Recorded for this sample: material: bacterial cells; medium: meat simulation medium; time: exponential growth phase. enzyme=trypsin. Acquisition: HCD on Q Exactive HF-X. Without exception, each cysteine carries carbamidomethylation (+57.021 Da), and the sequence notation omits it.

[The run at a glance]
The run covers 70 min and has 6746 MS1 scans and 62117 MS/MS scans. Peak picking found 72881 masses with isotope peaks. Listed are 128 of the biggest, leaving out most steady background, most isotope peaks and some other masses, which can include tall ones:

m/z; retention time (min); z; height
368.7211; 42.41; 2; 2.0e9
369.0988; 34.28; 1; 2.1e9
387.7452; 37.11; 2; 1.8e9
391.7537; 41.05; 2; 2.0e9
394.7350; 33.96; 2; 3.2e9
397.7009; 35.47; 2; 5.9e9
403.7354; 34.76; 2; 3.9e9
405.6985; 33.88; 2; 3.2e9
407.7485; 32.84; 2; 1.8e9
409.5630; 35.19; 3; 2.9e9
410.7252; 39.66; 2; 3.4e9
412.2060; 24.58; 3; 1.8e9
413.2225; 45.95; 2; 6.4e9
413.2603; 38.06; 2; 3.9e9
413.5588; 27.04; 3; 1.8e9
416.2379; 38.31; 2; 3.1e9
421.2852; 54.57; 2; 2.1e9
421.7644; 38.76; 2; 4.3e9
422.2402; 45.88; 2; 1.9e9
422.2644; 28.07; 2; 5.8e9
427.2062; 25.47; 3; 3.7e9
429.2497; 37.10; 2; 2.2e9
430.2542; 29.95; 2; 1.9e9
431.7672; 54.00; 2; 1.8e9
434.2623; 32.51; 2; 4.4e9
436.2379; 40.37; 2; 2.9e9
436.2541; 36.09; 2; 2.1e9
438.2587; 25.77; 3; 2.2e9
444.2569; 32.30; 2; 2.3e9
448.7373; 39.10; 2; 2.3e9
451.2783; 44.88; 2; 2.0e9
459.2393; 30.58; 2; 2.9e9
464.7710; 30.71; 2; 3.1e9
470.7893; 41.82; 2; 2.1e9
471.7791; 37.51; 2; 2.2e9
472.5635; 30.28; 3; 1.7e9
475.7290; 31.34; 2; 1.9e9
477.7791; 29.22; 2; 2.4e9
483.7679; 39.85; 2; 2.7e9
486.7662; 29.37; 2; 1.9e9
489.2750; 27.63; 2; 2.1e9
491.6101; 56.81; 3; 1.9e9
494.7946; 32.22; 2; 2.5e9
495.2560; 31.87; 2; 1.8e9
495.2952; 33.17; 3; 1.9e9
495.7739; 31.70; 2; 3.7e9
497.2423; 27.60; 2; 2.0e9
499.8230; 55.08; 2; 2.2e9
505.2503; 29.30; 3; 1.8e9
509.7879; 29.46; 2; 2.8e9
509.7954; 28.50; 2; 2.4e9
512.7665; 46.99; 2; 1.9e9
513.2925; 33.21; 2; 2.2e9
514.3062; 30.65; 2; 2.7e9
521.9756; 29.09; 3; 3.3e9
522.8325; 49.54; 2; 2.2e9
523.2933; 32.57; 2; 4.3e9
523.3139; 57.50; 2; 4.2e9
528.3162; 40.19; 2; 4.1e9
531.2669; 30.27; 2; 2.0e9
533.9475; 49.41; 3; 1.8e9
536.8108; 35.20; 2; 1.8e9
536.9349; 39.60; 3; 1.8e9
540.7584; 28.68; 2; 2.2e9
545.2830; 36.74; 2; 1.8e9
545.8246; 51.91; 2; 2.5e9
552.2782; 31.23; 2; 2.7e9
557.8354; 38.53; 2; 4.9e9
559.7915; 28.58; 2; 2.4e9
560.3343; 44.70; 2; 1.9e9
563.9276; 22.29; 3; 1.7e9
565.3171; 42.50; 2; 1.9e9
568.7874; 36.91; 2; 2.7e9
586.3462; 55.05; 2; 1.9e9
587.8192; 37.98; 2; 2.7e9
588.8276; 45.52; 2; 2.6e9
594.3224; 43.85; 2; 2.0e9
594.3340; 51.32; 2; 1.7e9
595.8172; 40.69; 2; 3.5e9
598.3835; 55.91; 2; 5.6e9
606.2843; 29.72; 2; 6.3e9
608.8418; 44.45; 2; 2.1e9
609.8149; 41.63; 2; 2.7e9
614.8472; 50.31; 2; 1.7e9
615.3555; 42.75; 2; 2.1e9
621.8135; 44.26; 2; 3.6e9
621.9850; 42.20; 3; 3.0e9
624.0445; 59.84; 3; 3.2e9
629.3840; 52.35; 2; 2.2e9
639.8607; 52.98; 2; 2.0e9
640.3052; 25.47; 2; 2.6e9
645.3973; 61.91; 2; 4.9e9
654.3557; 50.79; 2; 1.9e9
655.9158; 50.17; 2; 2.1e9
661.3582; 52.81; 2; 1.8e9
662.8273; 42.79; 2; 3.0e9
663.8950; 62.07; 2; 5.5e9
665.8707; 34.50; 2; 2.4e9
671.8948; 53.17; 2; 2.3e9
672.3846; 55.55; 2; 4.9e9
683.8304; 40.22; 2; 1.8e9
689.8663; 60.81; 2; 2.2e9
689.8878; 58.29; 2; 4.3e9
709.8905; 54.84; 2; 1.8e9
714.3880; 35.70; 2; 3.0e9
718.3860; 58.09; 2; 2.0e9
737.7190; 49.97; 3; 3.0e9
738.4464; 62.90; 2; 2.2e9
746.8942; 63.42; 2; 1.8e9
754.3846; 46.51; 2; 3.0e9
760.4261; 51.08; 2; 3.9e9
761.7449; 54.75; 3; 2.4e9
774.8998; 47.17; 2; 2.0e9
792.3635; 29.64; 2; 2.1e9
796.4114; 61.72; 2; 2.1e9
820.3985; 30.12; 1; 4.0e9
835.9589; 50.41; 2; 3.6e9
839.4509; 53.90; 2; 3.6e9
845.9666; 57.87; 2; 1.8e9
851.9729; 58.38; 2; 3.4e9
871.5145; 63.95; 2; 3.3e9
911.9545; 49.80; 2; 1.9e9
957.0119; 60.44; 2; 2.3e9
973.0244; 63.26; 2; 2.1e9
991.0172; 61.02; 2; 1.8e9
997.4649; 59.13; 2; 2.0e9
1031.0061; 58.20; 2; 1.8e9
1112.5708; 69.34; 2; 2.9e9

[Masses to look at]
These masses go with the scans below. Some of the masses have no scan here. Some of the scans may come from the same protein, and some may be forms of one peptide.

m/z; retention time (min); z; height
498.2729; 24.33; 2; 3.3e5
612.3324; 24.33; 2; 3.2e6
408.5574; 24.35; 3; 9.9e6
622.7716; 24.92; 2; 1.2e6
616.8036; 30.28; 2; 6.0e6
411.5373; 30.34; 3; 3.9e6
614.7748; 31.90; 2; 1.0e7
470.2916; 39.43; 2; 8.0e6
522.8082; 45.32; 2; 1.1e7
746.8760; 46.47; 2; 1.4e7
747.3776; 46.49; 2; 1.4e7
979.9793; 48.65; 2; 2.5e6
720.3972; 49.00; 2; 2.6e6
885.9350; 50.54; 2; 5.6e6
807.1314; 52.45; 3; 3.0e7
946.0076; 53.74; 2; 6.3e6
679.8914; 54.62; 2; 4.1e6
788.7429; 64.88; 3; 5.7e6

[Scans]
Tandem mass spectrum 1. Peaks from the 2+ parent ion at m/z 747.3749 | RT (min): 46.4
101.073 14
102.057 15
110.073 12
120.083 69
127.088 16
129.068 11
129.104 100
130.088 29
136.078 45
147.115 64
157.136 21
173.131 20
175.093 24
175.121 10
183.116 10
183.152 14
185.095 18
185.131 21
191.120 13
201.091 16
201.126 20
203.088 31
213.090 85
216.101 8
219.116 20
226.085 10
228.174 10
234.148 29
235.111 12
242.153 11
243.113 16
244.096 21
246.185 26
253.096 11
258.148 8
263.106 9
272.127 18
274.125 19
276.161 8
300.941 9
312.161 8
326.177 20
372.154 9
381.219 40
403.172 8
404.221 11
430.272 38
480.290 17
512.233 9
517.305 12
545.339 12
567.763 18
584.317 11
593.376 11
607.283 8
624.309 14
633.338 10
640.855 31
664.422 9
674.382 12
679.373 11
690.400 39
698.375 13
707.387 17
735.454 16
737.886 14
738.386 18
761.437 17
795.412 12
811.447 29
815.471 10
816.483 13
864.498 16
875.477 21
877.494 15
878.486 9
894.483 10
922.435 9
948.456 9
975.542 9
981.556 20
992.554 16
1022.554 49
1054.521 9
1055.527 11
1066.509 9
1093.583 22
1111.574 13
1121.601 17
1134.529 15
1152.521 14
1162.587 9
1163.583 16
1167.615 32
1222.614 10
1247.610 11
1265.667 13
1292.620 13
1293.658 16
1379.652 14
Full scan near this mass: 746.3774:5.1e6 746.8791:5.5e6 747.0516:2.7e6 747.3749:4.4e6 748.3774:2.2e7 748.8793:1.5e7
Hits:
* GANEEQEAALVFSK at M+1: 0.95
Fragment ions: [(129.10, "y1-H2O"), (120.08, "imm F"), (147.12, "y1"), (381.22, "y3"), (130.09, "y1-NH3"), (234.15, "y2"), (272.13, "int. EAA"), (480.29, "y4"), (1121.60, "y10"), (243.11, "b3"), (735.45, "y7"), (864.50, "y8"), (992.55, "y9"), (102.06, "imm E"), (101.07, "a2"), (129.07, "b2"), (593.38, "y5"), (226.09, "b3-NH3"), (372.15, "b4")]

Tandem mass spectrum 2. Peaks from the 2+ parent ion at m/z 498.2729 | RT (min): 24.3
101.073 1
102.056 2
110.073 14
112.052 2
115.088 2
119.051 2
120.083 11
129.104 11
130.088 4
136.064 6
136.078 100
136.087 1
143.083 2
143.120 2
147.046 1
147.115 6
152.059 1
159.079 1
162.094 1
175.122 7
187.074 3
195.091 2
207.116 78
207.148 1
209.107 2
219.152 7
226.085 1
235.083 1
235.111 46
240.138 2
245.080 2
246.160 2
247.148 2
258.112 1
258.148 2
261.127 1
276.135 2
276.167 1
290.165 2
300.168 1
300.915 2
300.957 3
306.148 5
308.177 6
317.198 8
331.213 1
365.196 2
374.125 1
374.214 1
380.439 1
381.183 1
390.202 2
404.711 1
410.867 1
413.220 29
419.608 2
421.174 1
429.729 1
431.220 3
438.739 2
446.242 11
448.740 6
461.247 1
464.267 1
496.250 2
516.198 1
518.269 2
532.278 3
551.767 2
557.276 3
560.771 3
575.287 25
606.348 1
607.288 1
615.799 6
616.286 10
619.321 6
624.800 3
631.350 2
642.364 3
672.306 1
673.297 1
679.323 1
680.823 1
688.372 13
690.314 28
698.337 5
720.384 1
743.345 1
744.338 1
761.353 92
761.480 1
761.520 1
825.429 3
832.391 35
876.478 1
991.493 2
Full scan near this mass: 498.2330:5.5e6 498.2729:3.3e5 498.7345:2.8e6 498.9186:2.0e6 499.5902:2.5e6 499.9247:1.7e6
Hits:
* VAHGVAANEK: 0.99
Fragment ions: [(832.39, "b9-NH3"), (413.22, "y8^2+"), (110.07, "imm H"), (688.37, "y7"), (129.10, "y1-H2O"), (147.12, "y1"), (308.18, "b3"), (448.74, "y9^2+"), (130.09, "y1-NH3"), (532.28, "y5"), (825.43, "y8"), (102.06, "imm E"), (258.15, "y2-H2O"), (631.35, "y6"), (143.12, "a2"), (365.20, "b4"), (390.20, "y3"), (290.17, "b3-H2O"), (464.27, "b5"), (404.71, "y8-NH3^2+"), (720.38, "b8"), (606.35, "b7"), (461.25, "y4")]

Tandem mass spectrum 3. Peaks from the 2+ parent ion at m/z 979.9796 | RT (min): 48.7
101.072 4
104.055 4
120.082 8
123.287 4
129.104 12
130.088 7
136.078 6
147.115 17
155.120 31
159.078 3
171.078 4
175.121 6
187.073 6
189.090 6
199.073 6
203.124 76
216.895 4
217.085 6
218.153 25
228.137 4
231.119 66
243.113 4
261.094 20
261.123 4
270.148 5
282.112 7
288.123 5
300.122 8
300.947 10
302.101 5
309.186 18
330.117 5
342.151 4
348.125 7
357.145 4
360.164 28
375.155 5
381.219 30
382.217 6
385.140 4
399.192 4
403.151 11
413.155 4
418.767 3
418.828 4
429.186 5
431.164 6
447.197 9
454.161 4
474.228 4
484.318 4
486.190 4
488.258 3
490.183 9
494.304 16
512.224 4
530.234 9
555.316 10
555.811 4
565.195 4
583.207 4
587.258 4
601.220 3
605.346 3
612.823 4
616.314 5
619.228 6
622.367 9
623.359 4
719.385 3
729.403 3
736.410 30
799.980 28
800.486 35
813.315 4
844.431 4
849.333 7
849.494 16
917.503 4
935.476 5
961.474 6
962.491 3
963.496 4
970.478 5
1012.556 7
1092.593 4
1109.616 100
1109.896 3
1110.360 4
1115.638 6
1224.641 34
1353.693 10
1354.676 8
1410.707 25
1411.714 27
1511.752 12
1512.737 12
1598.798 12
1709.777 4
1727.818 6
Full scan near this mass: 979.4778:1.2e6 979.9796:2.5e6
Hits:
* VMESTGEDPYLNQLYAK at M+1: 0.99
Fragment ions: [(1109.62, "y9"), (203.12, "a2"), (231.12, "b2"), (1224.64, "y10"), (736.41, "y6"), (381.22, "y3"), (360.16, "b3"), (1411.71, "y12 13C"), (1410.71, "y12"), (218.15, "y2"), (261.09, "int. ME"), (147.12, "y1"), (849.49, "y7"), (494.30, "y4"), (1511.75, "y13"), (129.10, "y1-H2O"), (1598.80, "y14"), (403.15, "int. TGED"), (1353.69, "y11"), (555.32, "y9^2+"), (622.37, "y5"), (530.23, "b5-H2O"), (447.20, "b4"), (849.33, "b8"), (1012.56, "y8"), (348.13, "int. MES"), (130.09, "y1-NH3"), (217.09, "int. ES"), (199.07, "int. ES-H2O"), (1727.82, "y15"), (187.07, "int. GE"), (189.09, "int. ST"), (136.08, "imm Y"), (288.12, "int. TGE"), (616.31, "int. PYLNQ"), (302.10, "int. GED"), (375.16, "int. ESTG"), (970.48, "prec-H2O^2+"), (330.12, "int. MES-H2O"), (429.19, "b4-H2O"), (171.08, "int. ST-H2O"), (1092.59, "y9-NH3"), (104.06, "imm M"), (228.14, "int. LN"), (612.82, "y10^2+"), (587.26, "b6-H2O"), (101.07, "imm Q"), (342.15, "b3-H2O"), (243.11, "int. NQ"), (159.08, "int. TG"), (729.40, "int. PYLNQL"), (488.26, "int. PYLN"), (719.39, "y6-NH3")]

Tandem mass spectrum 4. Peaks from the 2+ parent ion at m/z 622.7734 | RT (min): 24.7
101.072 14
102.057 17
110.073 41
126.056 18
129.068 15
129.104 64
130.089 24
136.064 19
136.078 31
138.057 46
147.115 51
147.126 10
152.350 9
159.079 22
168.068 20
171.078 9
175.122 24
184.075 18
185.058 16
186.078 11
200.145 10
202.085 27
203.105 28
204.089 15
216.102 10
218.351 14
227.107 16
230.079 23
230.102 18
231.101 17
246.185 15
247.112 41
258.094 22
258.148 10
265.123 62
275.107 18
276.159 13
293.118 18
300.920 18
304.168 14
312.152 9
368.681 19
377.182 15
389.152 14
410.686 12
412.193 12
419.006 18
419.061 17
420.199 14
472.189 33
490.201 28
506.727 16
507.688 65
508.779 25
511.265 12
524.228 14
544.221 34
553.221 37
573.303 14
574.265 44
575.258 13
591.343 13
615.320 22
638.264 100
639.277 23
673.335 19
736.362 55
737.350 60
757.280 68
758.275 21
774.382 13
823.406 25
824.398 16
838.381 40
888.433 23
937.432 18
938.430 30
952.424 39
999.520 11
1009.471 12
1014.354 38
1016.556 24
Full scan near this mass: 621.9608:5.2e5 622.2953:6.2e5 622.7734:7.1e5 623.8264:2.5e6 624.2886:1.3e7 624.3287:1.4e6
Hits:
* EYNTVNM[Oxidation]SDR: 0.99
Fragment ions: [(638.26, "y5"), (265.12, "a2"), (574.27, "y5-CH4SO"), (838.38, "y7"), (952.42, "y8"), (136.08, "imm Y"), (490.20, "b4-H2O"), (175.12, "y1"), (888.43, "y8-CH4SO"), (673.34, "y6-CH4SO"), (293.12, "b2"), (275.11, "b2-H2O"), (102.06, "a1"), (377.18, "y3"), (389.15, "b3-H2O"), (524.23, "y4"), (774.38, "y7-CH4SO"), (410.69, "y7-H2O^2+")]

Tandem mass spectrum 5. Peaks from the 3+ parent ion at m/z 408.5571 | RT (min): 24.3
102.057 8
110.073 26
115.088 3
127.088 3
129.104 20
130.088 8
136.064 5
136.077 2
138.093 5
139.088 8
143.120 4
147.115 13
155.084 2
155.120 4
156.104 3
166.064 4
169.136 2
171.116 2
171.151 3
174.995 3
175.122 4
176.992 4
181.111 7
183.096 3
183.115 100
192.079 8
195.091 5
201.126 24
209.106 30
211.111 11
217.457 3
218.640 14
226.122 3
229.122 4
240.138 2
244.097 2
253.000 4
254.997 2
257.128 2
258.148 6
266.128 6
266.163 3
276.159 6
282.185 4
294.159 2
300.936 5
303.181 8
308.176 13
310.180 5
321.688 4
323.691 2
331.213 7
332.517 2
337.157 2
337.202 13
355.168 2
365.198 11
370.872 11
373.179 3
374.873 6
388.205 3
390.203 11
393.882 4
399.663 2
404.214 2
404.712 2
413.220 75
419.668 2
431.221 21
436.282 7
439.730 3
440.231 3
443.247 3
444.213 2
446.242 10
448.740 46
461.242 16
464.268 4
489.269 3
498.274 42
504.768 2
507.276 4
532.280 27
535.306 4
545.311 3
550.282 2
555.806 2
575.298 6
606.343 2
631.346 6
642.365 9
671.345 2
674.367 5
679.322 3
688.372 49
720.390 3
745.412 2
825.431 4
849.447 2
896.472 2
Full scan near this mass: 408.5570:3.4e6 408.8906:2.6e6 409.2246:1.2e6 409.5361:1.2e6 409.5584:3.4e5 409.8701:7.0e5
Compared with scan 2, this peptide measures about 228.12 Da heavier. Shared peaks include that scan's y3, y4, y5, y6, y7, y8, y8^2+ and y9^2+.
Hits:
* EVVAHGVAANEK: 0.99
Fragment ions: [(413.22, "y8^2+"), (688.37, "y7"), (448.74, "y9^2+"), (498.27, "y10^2+"), (209.11, "int. AH"), (532.28, "y5"), (110.07, "imm H"), (201.13, "a2"), (129.10, "y1-H2O"), (461.24, "y4"), (147.12, "y1"), (308.18, "int. VAH"), (365.20, "int. VAHG"), (390.20, "y3"), (211.11, "b2-H2O"), (102.06, "a1"), (130.09, "y1-NH3"), (181.11, "int. AH-CO"), (276.16, "y2"), (631.35, "y6"), (266.13, "int. AHG"), (575.30, "b6-H2O"), (258.15, "y2-H2O"), (310.18, "b3-H2O"), (195.09, "int. HG"), (674.37, "b7-H2O"), (229.12, "b2"), (825.43, "y8"), (143.12, "int. VA-CO"), (489.27, "y10-H2O^2+"), (373.18, "y3-NH3"), (439.73, "y9-H2O^2+"), (171.12, "int. VA"), (332.52, "y10^3+"), (444.21, "y4-NH3"), (244.10, "int. NE"), (896.47, "y9"), (404.21, "y8-H2O^2+"), (257.13, "int. AAN"), (294.16, "int. HGV"), (745.41, "b8-H2O"), (671.35, "y7-NH3")]

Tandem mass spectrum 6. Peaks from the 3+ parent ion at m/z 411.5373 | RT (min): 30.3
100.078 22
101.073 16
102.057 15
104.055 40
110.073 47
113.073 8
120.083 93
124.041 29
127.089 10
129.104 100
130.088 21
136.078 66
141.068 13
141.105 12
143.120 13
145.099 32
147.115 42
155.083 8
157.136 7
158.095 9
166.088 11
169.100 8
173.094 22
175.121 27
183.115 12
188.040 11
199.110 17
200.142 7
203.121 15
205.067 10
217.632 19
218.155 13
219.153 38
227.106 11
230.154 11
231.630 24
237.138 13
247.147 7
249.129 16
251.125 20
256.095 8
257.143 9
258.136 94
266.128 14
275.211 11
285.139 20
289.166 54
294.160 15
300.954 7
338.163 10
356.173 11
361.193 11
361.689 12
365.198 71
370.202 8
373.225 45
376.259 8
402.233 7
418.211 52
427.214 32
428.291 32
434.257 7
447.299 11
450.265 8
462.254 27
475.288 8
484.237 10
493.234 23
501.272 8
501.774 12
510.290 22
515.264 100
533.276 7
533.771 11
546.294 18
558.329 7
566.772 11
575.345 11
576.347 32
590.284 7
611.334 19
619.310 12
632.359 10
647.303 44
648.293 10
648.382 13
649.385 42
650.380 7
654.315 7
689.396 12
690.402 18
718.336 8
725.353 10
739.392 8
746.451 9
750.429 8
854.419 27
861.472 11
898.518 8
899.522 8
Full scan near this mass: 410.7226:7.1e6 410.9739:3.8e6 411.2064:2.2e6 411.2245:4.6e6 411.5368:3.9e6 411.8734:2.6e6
Hits:
* HFAAYGAPEGGR: 0.99
Fragment ions: [(515.26, "y5"), (258.14, "y5^2+"), (120.08, "imm F"), (136.08, "imm Y"), (289.17, "y3"), (418.21, "y4"), (110.07, "imm H"), (647.30, "b6"), (427.21, "b4"), (175.12, "y1"), (285.14, "b2"), (249.13, "y5-H2O^2+"), (102.06, "imm E"), (619.31, "a6"), (356.17, "b3"), (338.16, "b3-H2O"), (158.10, "y1-NH3"), (257.14, "a2"), (718.34, "b7"), (590.28, "b5")]
Likely co-fragmented peptide: VHGAPLGM[Oxidation]DGIEATKK (4+, m/z 410.72): y1 147.12, b2 237.14, y2 275.21, b3 294.16, b4 365.20, y3 376.26, y4 447.30, b5 462.25, y5 576.35, b7 632.36, y7 746.45

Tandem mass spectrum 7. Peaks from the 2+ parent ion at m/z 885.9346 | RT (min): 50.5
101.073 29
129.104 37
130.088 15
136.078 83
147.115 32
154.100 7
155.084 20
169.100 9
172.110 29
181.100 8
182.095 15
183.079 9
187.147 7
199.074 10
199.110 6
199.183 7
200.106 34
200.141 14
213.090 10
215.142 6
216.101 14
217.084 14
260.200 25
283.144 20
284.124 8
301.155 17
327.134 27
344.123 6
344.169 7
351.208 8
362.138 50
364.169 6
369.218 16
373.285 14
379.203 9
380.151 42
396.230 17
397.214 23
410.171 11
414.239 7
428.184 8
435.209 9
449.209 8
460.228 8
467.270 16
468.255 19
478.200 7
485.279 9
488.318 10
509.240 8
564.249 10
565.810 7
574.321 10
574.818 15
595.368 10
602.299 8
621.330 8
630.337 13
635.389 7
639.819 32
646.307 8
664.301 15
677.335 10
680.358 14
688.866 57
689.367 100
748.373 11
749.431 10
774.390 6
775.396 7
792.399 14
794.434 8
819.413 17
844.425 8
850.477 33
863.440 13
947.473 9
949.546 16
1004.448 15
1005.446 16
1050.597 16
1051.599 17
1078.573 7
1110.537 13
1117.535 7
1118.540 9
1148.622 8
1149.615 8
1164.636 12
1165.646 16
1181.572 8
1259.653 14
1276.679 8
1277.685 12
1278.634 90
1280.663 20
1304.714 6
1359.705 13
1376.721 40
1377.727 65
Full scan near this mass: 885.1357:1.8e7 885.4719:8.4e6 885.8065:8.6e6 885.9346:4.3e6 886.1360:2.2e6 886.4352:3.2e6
Hits:
* ESYLPAYQAALEAGCK: 0.99
Fragment ions: [(1278.63, "y12"), (136.08, "imm Y"), (362.14, "b3-H2O"), (380.15, "b3"), (129.10, "y1-H2O"), (147.12, "y1"), (639.82, "y12^2+"), (101.07, "imm Q"), (819.41, "y8"), (130.09, "y1-NH3"), (217.08, "b2"), (1110.54, "y10"), (748.37, "y7"), (199.07, "b2-H2O"), (677.34, "y6"), (564.25, "y5"), (947.47, "y9"), (435.21, "y4"), (1181.57, "y11"), (602.30, "int. PAYQAA"), (460.23, "int. PAYQ"), (364.17, "y3")]

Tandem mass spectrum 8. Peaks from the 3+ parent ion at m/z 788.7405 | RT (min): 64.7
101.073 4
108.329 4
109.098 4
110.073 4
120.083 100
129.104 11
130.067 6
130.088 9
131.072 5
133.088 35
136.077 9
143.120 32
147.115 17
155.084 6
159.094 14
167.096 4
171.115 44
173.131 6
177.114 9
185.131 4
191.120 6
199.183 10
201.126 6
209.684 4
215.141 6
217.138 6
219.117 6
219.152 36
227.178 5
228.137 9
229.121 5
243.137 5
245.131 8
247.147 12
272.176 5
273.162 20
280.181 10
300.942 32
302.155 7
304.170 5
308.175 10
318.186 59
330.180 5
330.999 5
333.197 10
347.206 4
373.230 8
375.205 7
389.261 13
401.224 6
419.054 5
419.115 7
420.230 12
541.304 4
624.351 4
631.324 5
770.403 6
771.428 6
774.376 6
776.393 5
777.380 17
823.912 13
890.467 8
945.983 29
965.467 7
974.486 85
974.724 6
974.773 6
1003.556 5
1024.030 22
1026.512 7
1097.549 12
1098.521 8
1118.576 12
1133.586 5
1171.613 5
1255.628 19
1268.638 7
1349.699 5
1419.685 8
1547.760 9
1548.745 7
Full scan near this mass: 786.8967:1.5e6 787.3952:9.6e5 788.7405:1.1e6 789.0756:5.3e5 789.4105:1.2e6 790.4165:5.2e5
Hits:
* VAFVGPFVEYHDLLGNWSWK: 0.99
Fragment ions: [(120.08, "imm F"), (974.49, "y16^2+"), (318.19, "b3"), (171.12, "b2"), (219.15, "int. FV-CO"), (143.12, "a2"), (945.98, "y15^2+"), (1024.03, "y17^2+"), (1255.63, "y10"), (147.12, "y1"), (777.38, "y6"), (159.09, "imm W"), (823.91, "y13^2+"), (420.23, "y3"), (247.15, "int. FV"), (1097.55, "y18^2+"), (1118.58, "y9"), (129.10, "y1-H2O"), (333.20, "y2"), (199.18, "int. LL-CO"), (1547.76, "y12"), (130.09, "y1-NH3"), (136.08, "imm Y"), (245.13, "int. PF"), (890.47, "y7"), (375.21, "int. AFVG"), (302.16, "int. GPF"), (201.13, "int. VE-CO"), (219.12, "int. AF"), (155.08, "int. GP"), (217.14, "int. PF-CO"), (191.12, "int. AF-CO"), (401.22, "int. FVGP"), (774.38, "y12^2+"), (229.12, "int. VE"), (227.18, "int. LL"), (1003.56, "y8"), (304.17, "int. FVG"), (110.07, "imm H")]

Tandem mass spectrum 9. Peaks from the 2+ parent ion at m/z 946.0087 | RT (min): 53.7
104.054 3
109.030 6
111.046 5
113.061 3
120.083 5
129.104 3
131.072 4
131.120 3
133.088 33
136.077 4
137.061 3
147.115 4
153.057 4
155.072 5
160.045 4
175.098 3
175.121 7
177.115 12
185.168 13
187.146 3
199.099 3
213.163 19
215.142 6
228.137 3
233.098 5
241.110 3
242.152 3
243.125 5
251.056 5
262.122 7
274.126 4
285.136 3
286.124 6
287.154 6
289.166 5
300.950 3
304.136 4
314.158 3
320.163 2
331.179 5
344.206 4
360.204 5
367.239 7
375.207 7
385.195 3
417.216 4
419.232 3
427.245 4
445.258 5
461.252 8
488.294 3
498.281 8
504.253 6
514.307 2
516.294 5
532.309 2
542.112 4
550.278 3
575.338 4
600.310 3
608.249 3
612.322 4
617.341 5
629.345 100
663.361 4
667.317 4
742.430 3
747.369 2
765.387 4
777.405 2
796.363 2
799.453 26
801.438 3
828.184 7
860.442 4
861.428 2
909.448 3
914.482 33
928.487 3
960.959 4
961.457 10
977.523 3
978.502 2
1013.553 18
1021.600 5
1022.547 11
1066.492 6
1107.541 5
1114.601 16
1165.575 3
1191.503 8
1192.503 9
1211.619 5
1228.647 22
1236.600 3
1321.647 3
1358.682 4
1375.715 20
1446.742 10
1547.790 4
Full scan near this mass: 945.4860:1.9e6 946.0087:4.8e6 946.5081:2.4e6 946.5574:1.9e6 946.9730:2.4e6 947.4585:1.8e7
Hits:
* LVMTAFNTVDGIPATANR: 0.99
Fragment ions: [(629.35, "y6"), (914.48, "y9"), (799.45, "y8"), (1228.65, "y12"), (1375.72, "y13"), (213.16, "b2"), (1013.55, "y10"), (1114.60, "y11"), (185.17, "a2"), (1446.74, "y14"), (461.25, "y4"), (498.28, "b5-H2O"), (262.12, "int. FN"), (175.12, "y1"), (286.12, "int. MTA-H2O"), (1211.62, "y12-NH3"), (360.20, "y3"), (445.26, "b4"), (516.29, "b5"), (120.08, "imm F"), (289.17, "y2"), (233.10, "int. MT"), (1358.68, "y13-NH3"), (1547.79, "y15"), (427.25, "b4-H2O"), (304.14, "int. MTA"), (612.32, "y6-NH3"), (344.21, "b3"), (860.44, "b8-H2O"), (663.36, "b6"), (742.43, "y7"), (977.52, "b9"), (488.29, "a5"), (104.05, "imm M"), (777.41, "b7"), (861.43, "b8-NH3"), (320.16, "int. TAF")]

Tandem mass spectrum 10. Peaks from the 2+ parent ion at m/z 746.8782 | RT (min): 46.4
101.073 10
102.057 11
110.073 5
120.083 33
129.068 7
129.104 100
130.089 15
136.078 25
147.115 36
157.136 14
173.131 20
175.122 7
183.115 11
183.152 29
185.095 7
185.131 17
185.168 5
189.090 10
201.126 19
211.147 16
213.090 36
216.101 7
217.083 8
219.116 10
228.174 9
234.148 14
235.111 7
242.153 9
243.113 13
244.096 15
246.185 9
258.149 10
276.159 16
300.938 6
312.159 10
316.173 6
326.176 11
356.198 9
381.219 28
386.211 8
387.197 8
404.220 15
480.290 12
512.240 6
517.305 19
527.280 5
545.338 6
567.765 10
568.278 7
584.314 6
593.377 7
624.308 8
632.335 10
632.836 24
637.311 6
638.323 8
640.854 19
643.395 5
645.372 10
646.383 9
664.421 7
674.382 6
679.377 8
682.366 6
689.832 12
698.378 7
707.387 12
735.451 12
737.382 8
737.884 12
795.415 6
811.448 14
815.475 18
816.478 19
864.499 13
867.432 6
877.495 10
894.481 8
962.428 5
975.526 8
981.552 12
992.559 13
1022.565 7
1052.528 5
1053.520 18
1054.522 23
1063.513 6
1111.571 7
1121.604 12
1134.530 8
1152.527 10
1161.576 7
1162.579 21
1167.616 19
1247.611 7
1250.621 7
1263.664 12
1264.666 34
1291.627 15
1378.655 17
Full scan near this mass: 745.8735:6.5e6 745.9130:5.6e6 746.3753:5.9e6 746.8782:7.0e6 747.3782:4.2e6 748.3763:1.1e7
Hits:
* GANEEQEAALVFSK: 0.99
Fragment ions: [(129.10, "y1-H2O"), (147.12, "y1"), (120.08, "imm F"), (381.22, "y3"), (130.09, "y1-NH3"), (234.15, "y2"), (992.56, "y9"), (243.11, "b3"), (864.50, "y8"), (480.29, "y4"), (735.45, "y7"), (1121.60, "y10"), (102.06, "imm E"), (101.07, "a2"), (975.53, "y9-NH3"), (129.07, "b2"), (593.38, "y5")]

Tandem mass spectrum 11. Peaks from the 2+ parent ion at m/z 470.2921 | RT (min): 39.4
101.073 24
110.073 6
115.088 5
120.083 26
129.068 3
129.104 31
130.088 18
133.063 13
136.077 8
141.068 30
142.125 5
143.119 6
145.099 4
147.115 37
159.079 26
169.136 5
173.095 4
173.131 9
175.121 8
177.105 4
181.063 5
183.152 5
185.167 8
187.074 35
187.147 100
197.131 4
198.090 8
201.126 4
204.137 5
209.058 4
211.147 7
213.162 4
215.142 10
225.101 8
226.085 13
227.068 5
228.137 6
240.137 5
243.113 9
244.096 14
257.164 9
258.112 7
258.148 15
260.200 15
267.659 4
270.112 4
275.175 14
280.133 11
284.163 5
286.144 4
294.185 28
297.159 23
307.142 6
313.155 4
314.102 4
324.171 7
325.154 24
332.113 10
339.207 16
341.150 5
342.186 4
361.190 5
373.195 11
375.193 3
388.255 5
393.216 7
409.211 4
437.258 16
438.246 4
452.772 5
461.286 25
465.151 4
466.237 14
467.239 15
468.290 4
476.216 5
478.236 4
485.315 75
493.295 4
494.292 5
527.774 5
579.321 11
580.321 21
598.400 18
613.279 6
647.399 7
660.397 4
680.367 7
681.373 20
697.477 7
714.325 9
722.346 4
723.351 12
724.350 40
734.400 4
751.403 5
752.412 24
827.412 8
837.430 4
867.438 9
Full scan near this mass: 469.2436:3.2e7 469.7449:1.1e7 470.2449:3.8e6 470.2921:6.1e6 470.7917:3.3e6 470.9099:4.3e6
Hits:
* QNVLPLQK: 0.99
Fragment ions: [(485.32, "y4"), (147.12, "y1"), (129.10, "y1-H2O"), (461.29, "prec-H2O^2+"), (101.07, "a1"), (325.15, "b3-NH3"), (598.40, "y5"), (130.09, "y1-NH3"), (339.21, "int. PLQ"), (437.26, "b4-H2O"), (258.15, "y2-NH3"), (275.18, "y2"), (226.09, "b2-NH3"), (257.16, "y2-H2O"), (243.11, "b2"), (225.10, "b2-H2O"), (647.40, "b6-H2O"), (324.17, "b3-H2O"), (468.29, "y4-NH3")]
Likely co-fragmented peptide: DQLVQLTHDADR (3+, m/z 470.91): y1 175.12, b2 244.10, y3 361.19, y4 476.22, y5 613.28, y6 714.33, y7 827.41

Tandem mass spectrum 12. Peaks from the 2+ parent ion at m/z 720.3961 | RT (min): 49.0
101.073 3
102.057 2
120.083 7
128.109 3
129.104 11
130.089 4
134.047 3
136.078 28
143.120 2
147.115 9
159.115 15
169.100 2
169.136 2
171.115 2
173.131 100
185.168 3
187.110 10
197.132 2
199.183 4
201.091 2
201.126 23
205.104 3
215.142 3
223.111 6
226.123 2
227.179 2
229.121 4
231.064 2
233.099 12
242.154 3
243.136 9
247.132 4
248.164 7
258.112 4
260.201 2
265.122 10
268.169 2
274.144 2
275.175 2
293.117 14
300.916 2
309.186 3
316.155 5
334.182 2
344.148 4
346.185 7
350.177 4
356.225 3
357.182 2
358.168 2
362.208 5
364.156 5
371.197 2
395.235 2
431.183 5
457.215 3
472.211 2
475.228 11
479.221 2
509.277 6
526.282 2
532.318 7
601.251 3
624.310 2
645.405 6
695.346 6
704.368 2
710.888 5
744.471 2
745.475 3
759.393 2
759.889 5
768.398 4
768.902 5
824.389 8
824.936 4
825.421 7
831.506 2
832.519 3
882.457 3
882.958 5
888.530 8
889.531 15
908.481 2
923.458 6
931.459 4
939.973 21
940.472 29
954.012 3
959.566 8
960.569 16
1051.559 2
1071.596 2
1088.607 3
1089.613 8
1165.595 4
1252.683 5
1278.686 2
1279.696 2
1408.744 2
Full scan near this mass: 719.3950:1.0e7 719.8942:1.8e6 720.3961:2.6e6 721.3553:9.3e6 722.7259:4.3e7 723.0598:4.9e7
Hits:
* SVYEAGSVLGLSGAK at M+2: 0.99
Fragment ions: [(136.08, "imm Y"), (201.13, "y2-NH3"), (960.57, "y11 13C"), (159.12, "a2"), (889.53, "y10 13C"), (129.10, "y1-H2O"), (187.11, "b2"), (147.12, "y1"), (888.53, "y10"), (1089.61, "y12 13C"), (959.57, "y11"), (532.32, "y6"), (645.41, "y7"), (362.21, "y4"), (710.89, "prec-NH3^2+"), (364.16, "int. YEA"), (350.18, "b3"), (258.11, "int. EAG"), (130.09, "y1-NH3"), (745.48, "y8 13C"), (1088.61, "y12"), (169.10, "b2-H2O"), (275.18, "y3"), (831.51, "y9"), (102.06, "imm E"), (744.47, "y8"), (479.22, "b4"), (1071.60, "y12-NH3")]

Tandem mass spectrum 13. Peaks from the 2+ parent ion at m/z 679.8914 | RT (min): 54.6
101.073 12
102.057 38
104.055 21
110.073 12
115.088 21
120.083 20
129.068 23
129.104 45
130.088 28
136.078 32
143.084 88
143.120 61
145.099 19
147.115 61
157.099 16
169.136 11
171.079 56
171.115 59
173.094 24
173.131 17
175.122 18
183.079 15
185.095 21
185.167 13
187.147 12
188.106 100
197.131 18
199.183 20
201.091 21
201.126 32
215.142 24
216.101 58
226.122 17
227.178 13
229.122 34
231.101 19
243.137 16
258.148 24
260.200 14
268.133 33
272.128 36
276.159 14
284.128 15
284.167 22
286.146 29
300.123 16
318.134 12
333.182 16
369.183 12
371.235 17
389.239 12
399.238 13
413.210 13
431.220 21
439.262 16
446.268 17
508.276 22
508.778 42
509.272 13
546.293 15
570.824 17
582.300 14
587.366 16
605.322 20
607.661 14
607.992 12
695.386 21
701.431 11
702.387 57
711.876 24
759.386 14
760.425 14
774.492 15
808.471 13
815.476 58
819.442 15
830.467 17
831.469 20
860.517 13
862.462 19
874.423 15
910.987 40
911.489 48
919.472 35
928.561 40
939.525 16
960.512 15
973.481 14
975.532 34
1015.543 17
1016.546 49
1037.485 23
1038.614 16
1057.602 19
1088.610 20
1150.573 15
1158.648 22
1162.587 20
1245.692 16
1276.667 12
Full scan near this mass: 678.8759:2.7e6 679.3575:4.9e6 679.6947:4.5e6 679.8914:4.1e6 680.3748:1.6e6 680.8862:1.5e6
Hits:
* ISTELIDEAVLR: 0.90
Fragment ions: [(815.48, "y7"), (702.39, "y6"), (928.56, "y8"), (102.06, "imm E"), (201.13, "b2"), (1158.65, "y10"), (284.17, "b3-H2O"), (431.22, "b4"), (1057.60, "y9"), (175.12, "y1"), (570.82, "y10-H2O^2+"), (173.13, "a2"), (587.37, "y5"), (1245.69, "y11"), (413.21, "b4-H2O"), (399.24, "y7-H2O^2+")]

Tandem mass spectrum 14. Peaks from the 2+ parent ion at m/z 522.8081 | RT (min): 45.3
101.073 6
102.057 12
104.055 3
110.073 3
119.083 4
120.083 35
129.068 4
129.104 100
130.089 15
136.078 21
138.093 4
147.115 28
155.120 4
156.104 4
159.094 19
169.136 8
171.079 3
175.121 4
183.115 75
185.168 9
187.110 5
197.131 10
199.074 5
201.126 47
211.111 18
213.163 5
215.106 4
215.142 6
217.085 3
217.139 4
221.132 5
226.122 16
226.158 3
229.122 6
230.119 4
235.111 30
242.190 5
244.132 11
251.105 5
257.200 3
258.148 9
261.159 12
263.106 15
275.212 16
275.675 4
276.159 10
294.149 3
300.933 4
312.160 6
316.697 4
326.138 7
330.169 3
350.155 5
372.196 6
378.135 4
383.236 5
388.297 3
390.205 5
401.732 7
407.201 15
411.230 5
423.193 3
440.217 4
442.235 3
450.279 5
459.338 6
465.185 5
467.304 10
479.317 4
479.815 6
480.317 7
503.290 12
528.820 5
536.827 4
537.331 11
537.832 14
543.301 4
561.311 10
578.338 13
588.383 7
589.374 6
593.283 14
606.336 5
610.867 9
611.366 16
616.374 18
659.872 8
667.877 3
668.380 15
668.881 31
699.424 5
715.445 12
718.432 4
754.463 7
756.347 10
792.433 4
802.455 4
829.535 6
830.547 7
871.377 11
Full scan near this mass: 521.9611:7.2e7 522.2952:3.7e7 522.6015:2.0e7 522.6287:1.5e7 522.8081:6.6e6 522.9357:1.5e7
Hits:
* ESIVLLENK: 0.90
Fragment ions: [(129.10, "y1-H2O"), (147.12, "y1"), (616.37, "y5"), (130.09, "y1-NH3"), (102.06, "a1"), (261.16, "y2"), (503.29, "y4"), (715.45, "y6"), (244.13, "y2-NH3"), (312.16, "b3-H2O"), (372.20, "y3-H2O"), (199.07, "b2-H2O"), (411.23, "b4-H2O"), (390.21, "y3"), (217.09, "b2"), (330.17, "b3")]

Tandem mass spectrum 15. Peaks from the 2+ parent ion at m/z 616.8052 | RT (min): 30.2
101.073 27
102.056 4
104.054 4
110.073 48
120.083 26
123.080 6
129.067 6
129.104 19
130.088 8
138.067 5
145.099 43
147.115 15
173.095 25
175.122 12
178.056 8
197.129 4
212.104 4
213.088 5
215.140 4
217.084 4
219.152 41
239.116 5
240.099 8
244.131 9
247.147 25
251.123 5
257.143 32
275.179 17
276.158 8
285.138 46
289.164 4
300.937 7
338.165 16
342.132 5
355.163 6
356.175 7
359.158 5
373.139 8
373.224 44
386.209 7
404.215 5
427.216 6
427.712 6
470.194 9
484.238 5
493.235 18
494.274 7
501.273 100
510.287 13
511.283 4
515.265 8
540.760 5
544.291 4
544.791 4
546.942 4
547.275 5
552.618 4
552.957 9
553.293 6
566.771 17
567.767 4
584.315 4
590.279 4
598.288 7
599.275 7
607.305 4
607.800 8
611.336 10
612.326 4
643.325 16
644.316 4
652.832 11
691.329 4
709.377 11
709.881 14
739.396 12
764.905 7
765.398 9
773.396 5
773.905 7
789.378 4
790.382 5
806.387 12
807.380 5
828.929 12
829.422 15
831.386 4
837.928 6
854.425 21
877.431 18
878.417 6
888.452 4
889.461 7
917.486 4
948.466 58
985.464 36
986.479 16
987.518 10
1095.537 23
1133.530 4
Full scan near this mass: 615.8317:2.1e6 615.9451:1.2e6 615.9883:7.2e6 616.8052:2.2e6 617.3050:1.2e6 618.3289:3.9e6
Same neutral mass as scan 6, at another charge and at about the same time. Shared peaks include scan 6's b2, b3, b4, b5, y1, y3 and y5.
Hits:
* HFAAYGAPEGGR: 0.99
Fragment ions: [(948.47, "y10"), (110.07, "imm H"), (285.14, "b2"), (257.14, "a2"), (120.08, "imm F"), (1095.54, "y11"), (877.43, "y9"), (643.33, "y7"), (338.17, "b3-H2O"), (806.39, "y8"), (175.12, "y1"), (515.27, "y5"), (607.80, "prec-H2O^2+"), (356.18, "b3"), (427.22, "b4"), (355.16, "int. GAPE"), (289.16, "y3"), (102.06, "imm E"), (590.28, "b5")]

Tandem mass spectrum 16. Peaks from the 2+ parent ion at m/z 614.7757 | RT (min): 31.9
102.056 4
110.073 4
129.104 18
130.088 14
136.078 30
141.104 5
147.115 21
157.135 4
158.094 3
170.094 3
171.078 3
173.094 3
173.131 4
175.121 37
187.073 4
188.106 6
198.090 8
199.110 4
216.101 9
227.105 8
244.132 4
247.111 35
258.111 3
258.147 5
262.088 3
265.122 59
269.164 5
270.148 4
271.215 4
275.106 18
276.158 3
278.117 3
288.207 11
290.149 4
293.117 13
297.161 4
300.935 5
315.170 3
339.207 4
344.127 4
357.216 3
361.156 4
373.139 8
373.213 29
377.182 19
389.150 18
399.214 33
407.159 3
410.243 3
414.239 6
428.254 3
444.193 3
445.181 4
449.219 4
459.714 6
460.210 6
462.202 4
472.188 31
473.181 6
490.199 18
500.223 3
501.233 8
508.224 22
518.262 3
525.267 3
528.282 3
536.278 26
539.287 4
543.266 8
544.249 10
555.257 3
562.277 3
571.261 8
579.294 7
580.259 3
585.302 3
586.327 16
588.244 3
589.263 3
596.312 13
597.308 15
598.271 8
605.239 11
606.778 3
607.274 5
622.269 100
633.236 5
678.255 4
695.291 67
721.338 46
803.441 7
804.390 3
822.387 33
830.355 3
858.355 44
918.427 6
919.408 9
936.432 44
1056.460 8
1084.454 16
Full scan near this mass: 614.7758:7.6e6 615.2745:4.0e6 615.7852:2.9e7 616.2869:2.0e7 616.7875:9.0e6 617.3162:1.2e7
Relative to scan 4, the neutral mass is about 16.00 Da lighter. The peaks in common include that scan's b2, y1 and y3. Shifted by that mass: scan 4's y4 to 508.22, y5 to 622.27, y7 to 822.39, y8 to 936.43.
Hits:
* EYNTVNMSDR: 0.99
Fragment ions: [(622.27, "y5"), (265.12, "a2"), (721.34, "y6"), (936.43, "y8"), (175.12, "y1"), (822.39, "y7"), (136.08, "imm Y"), (508.22, "y4"), (377.18, "y3"), (275.11, "b2-H2O"), (490.20, "b4-H2O"), (389.15, "b3-H2O"), (293.12, "b2"), (605.24, "y5-NH3"), (919.41, "y8-NH3"), (216.10, "int. NT"), (198.09, "int. NT-H2O"), (459.71, "y8-H2O^2+"), (918.43, "y8-H2O"), (460.21, "y8-NH3^2+"), (188.11, "int. NT-CO"), (607.27, "b5"), (297.16, "int. NTV-H2O"), (290.15, "y2"), (102.06, "a1"), (589.26, "b5-H2O"), (158.09, "y1-NH3"), (278.12, "int. YN"), (407.16, "b3"), (315.17, "int. NTV")]

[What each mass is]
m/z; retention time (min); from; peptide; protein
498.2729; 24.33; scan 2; VAHGVAANEK; beta-glucosidase (A0A7Z8D0C9)
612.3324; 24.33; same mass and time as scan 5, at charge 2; EVVAHGVAANEK; beta-glucosidase (A0A7Z8D0C9)
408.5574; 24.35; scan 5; EVVAHGVAANEK; beta-glucosidase (A0A7Z8D0C9)
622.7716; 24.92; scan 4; EYNTVNM[Oxidation]SDR; beta-glucosidase (A0A7Z8D0C9)
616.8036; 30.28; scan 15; HFAAYGAPEGGR; beta-glucosidase (A0A7Z8D0C9)
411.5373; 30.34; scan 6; HFAAYGAPEGGR; beta-glucosidase (A0A7Z8D0C9)
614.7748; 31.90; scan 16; EYNTVNMSDR; beta-glucosidase (A0A7Z8D0C9)
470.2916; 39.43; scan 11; QNVLPLQK; beta-glucosidase (A0A7Z8D0C9)
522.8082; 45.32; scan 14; ESIVLLENK; beta-glucosidase (A0A7Z8D0C9)
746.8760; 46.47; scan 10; GANEEQEAALVFSK; beta-glucosidase (A0A7Z8D0C9)
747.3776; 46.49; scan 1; GANEEQEAALVFSK at M+1; beta-glucosidase (A0A7Z8D0C9)
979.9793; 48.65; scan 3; VMESTGEDPYLNQLYAK at M+1; beta-glucosidase (A0A7Z8D0C9)
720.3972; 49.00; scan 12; SVYEAGSVLGLSGAK at M+2; beta-glucosidase (A0A7Z8D0C9)
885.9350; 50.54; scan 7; ESYLPAYQAALEAGCK; beta-glucosidase (A0A7Z8D0C9)
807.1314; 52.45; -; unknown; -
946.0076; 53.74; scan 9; LVMTAFNTVDGIPATANR; beta-glucosidase (A0A7Z8D0C9)
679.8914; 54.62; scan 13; ISTELIDEAVLR; beta-glucosidase (A0A7Z8D0C9)
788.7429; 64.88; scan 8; VAFVGPFVEYHDLLGNWSWK; beta-glucosidase (A0A7Z8D0C9)

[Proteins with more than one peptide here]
- Scans 1, 2, 3, 4, 5, 6, 7, 8, 9, 10, 11, 12, 13, 14, 15 and 16: 13 peptides of beta-glucosidase (CKN69_05180, A0A7Z8D0C9). These scans cover residues 50-64, 147-163, 186-207, 211-244, 270-281, 314-325, 342-355, 367-383 and 387-406 of its 717 residues.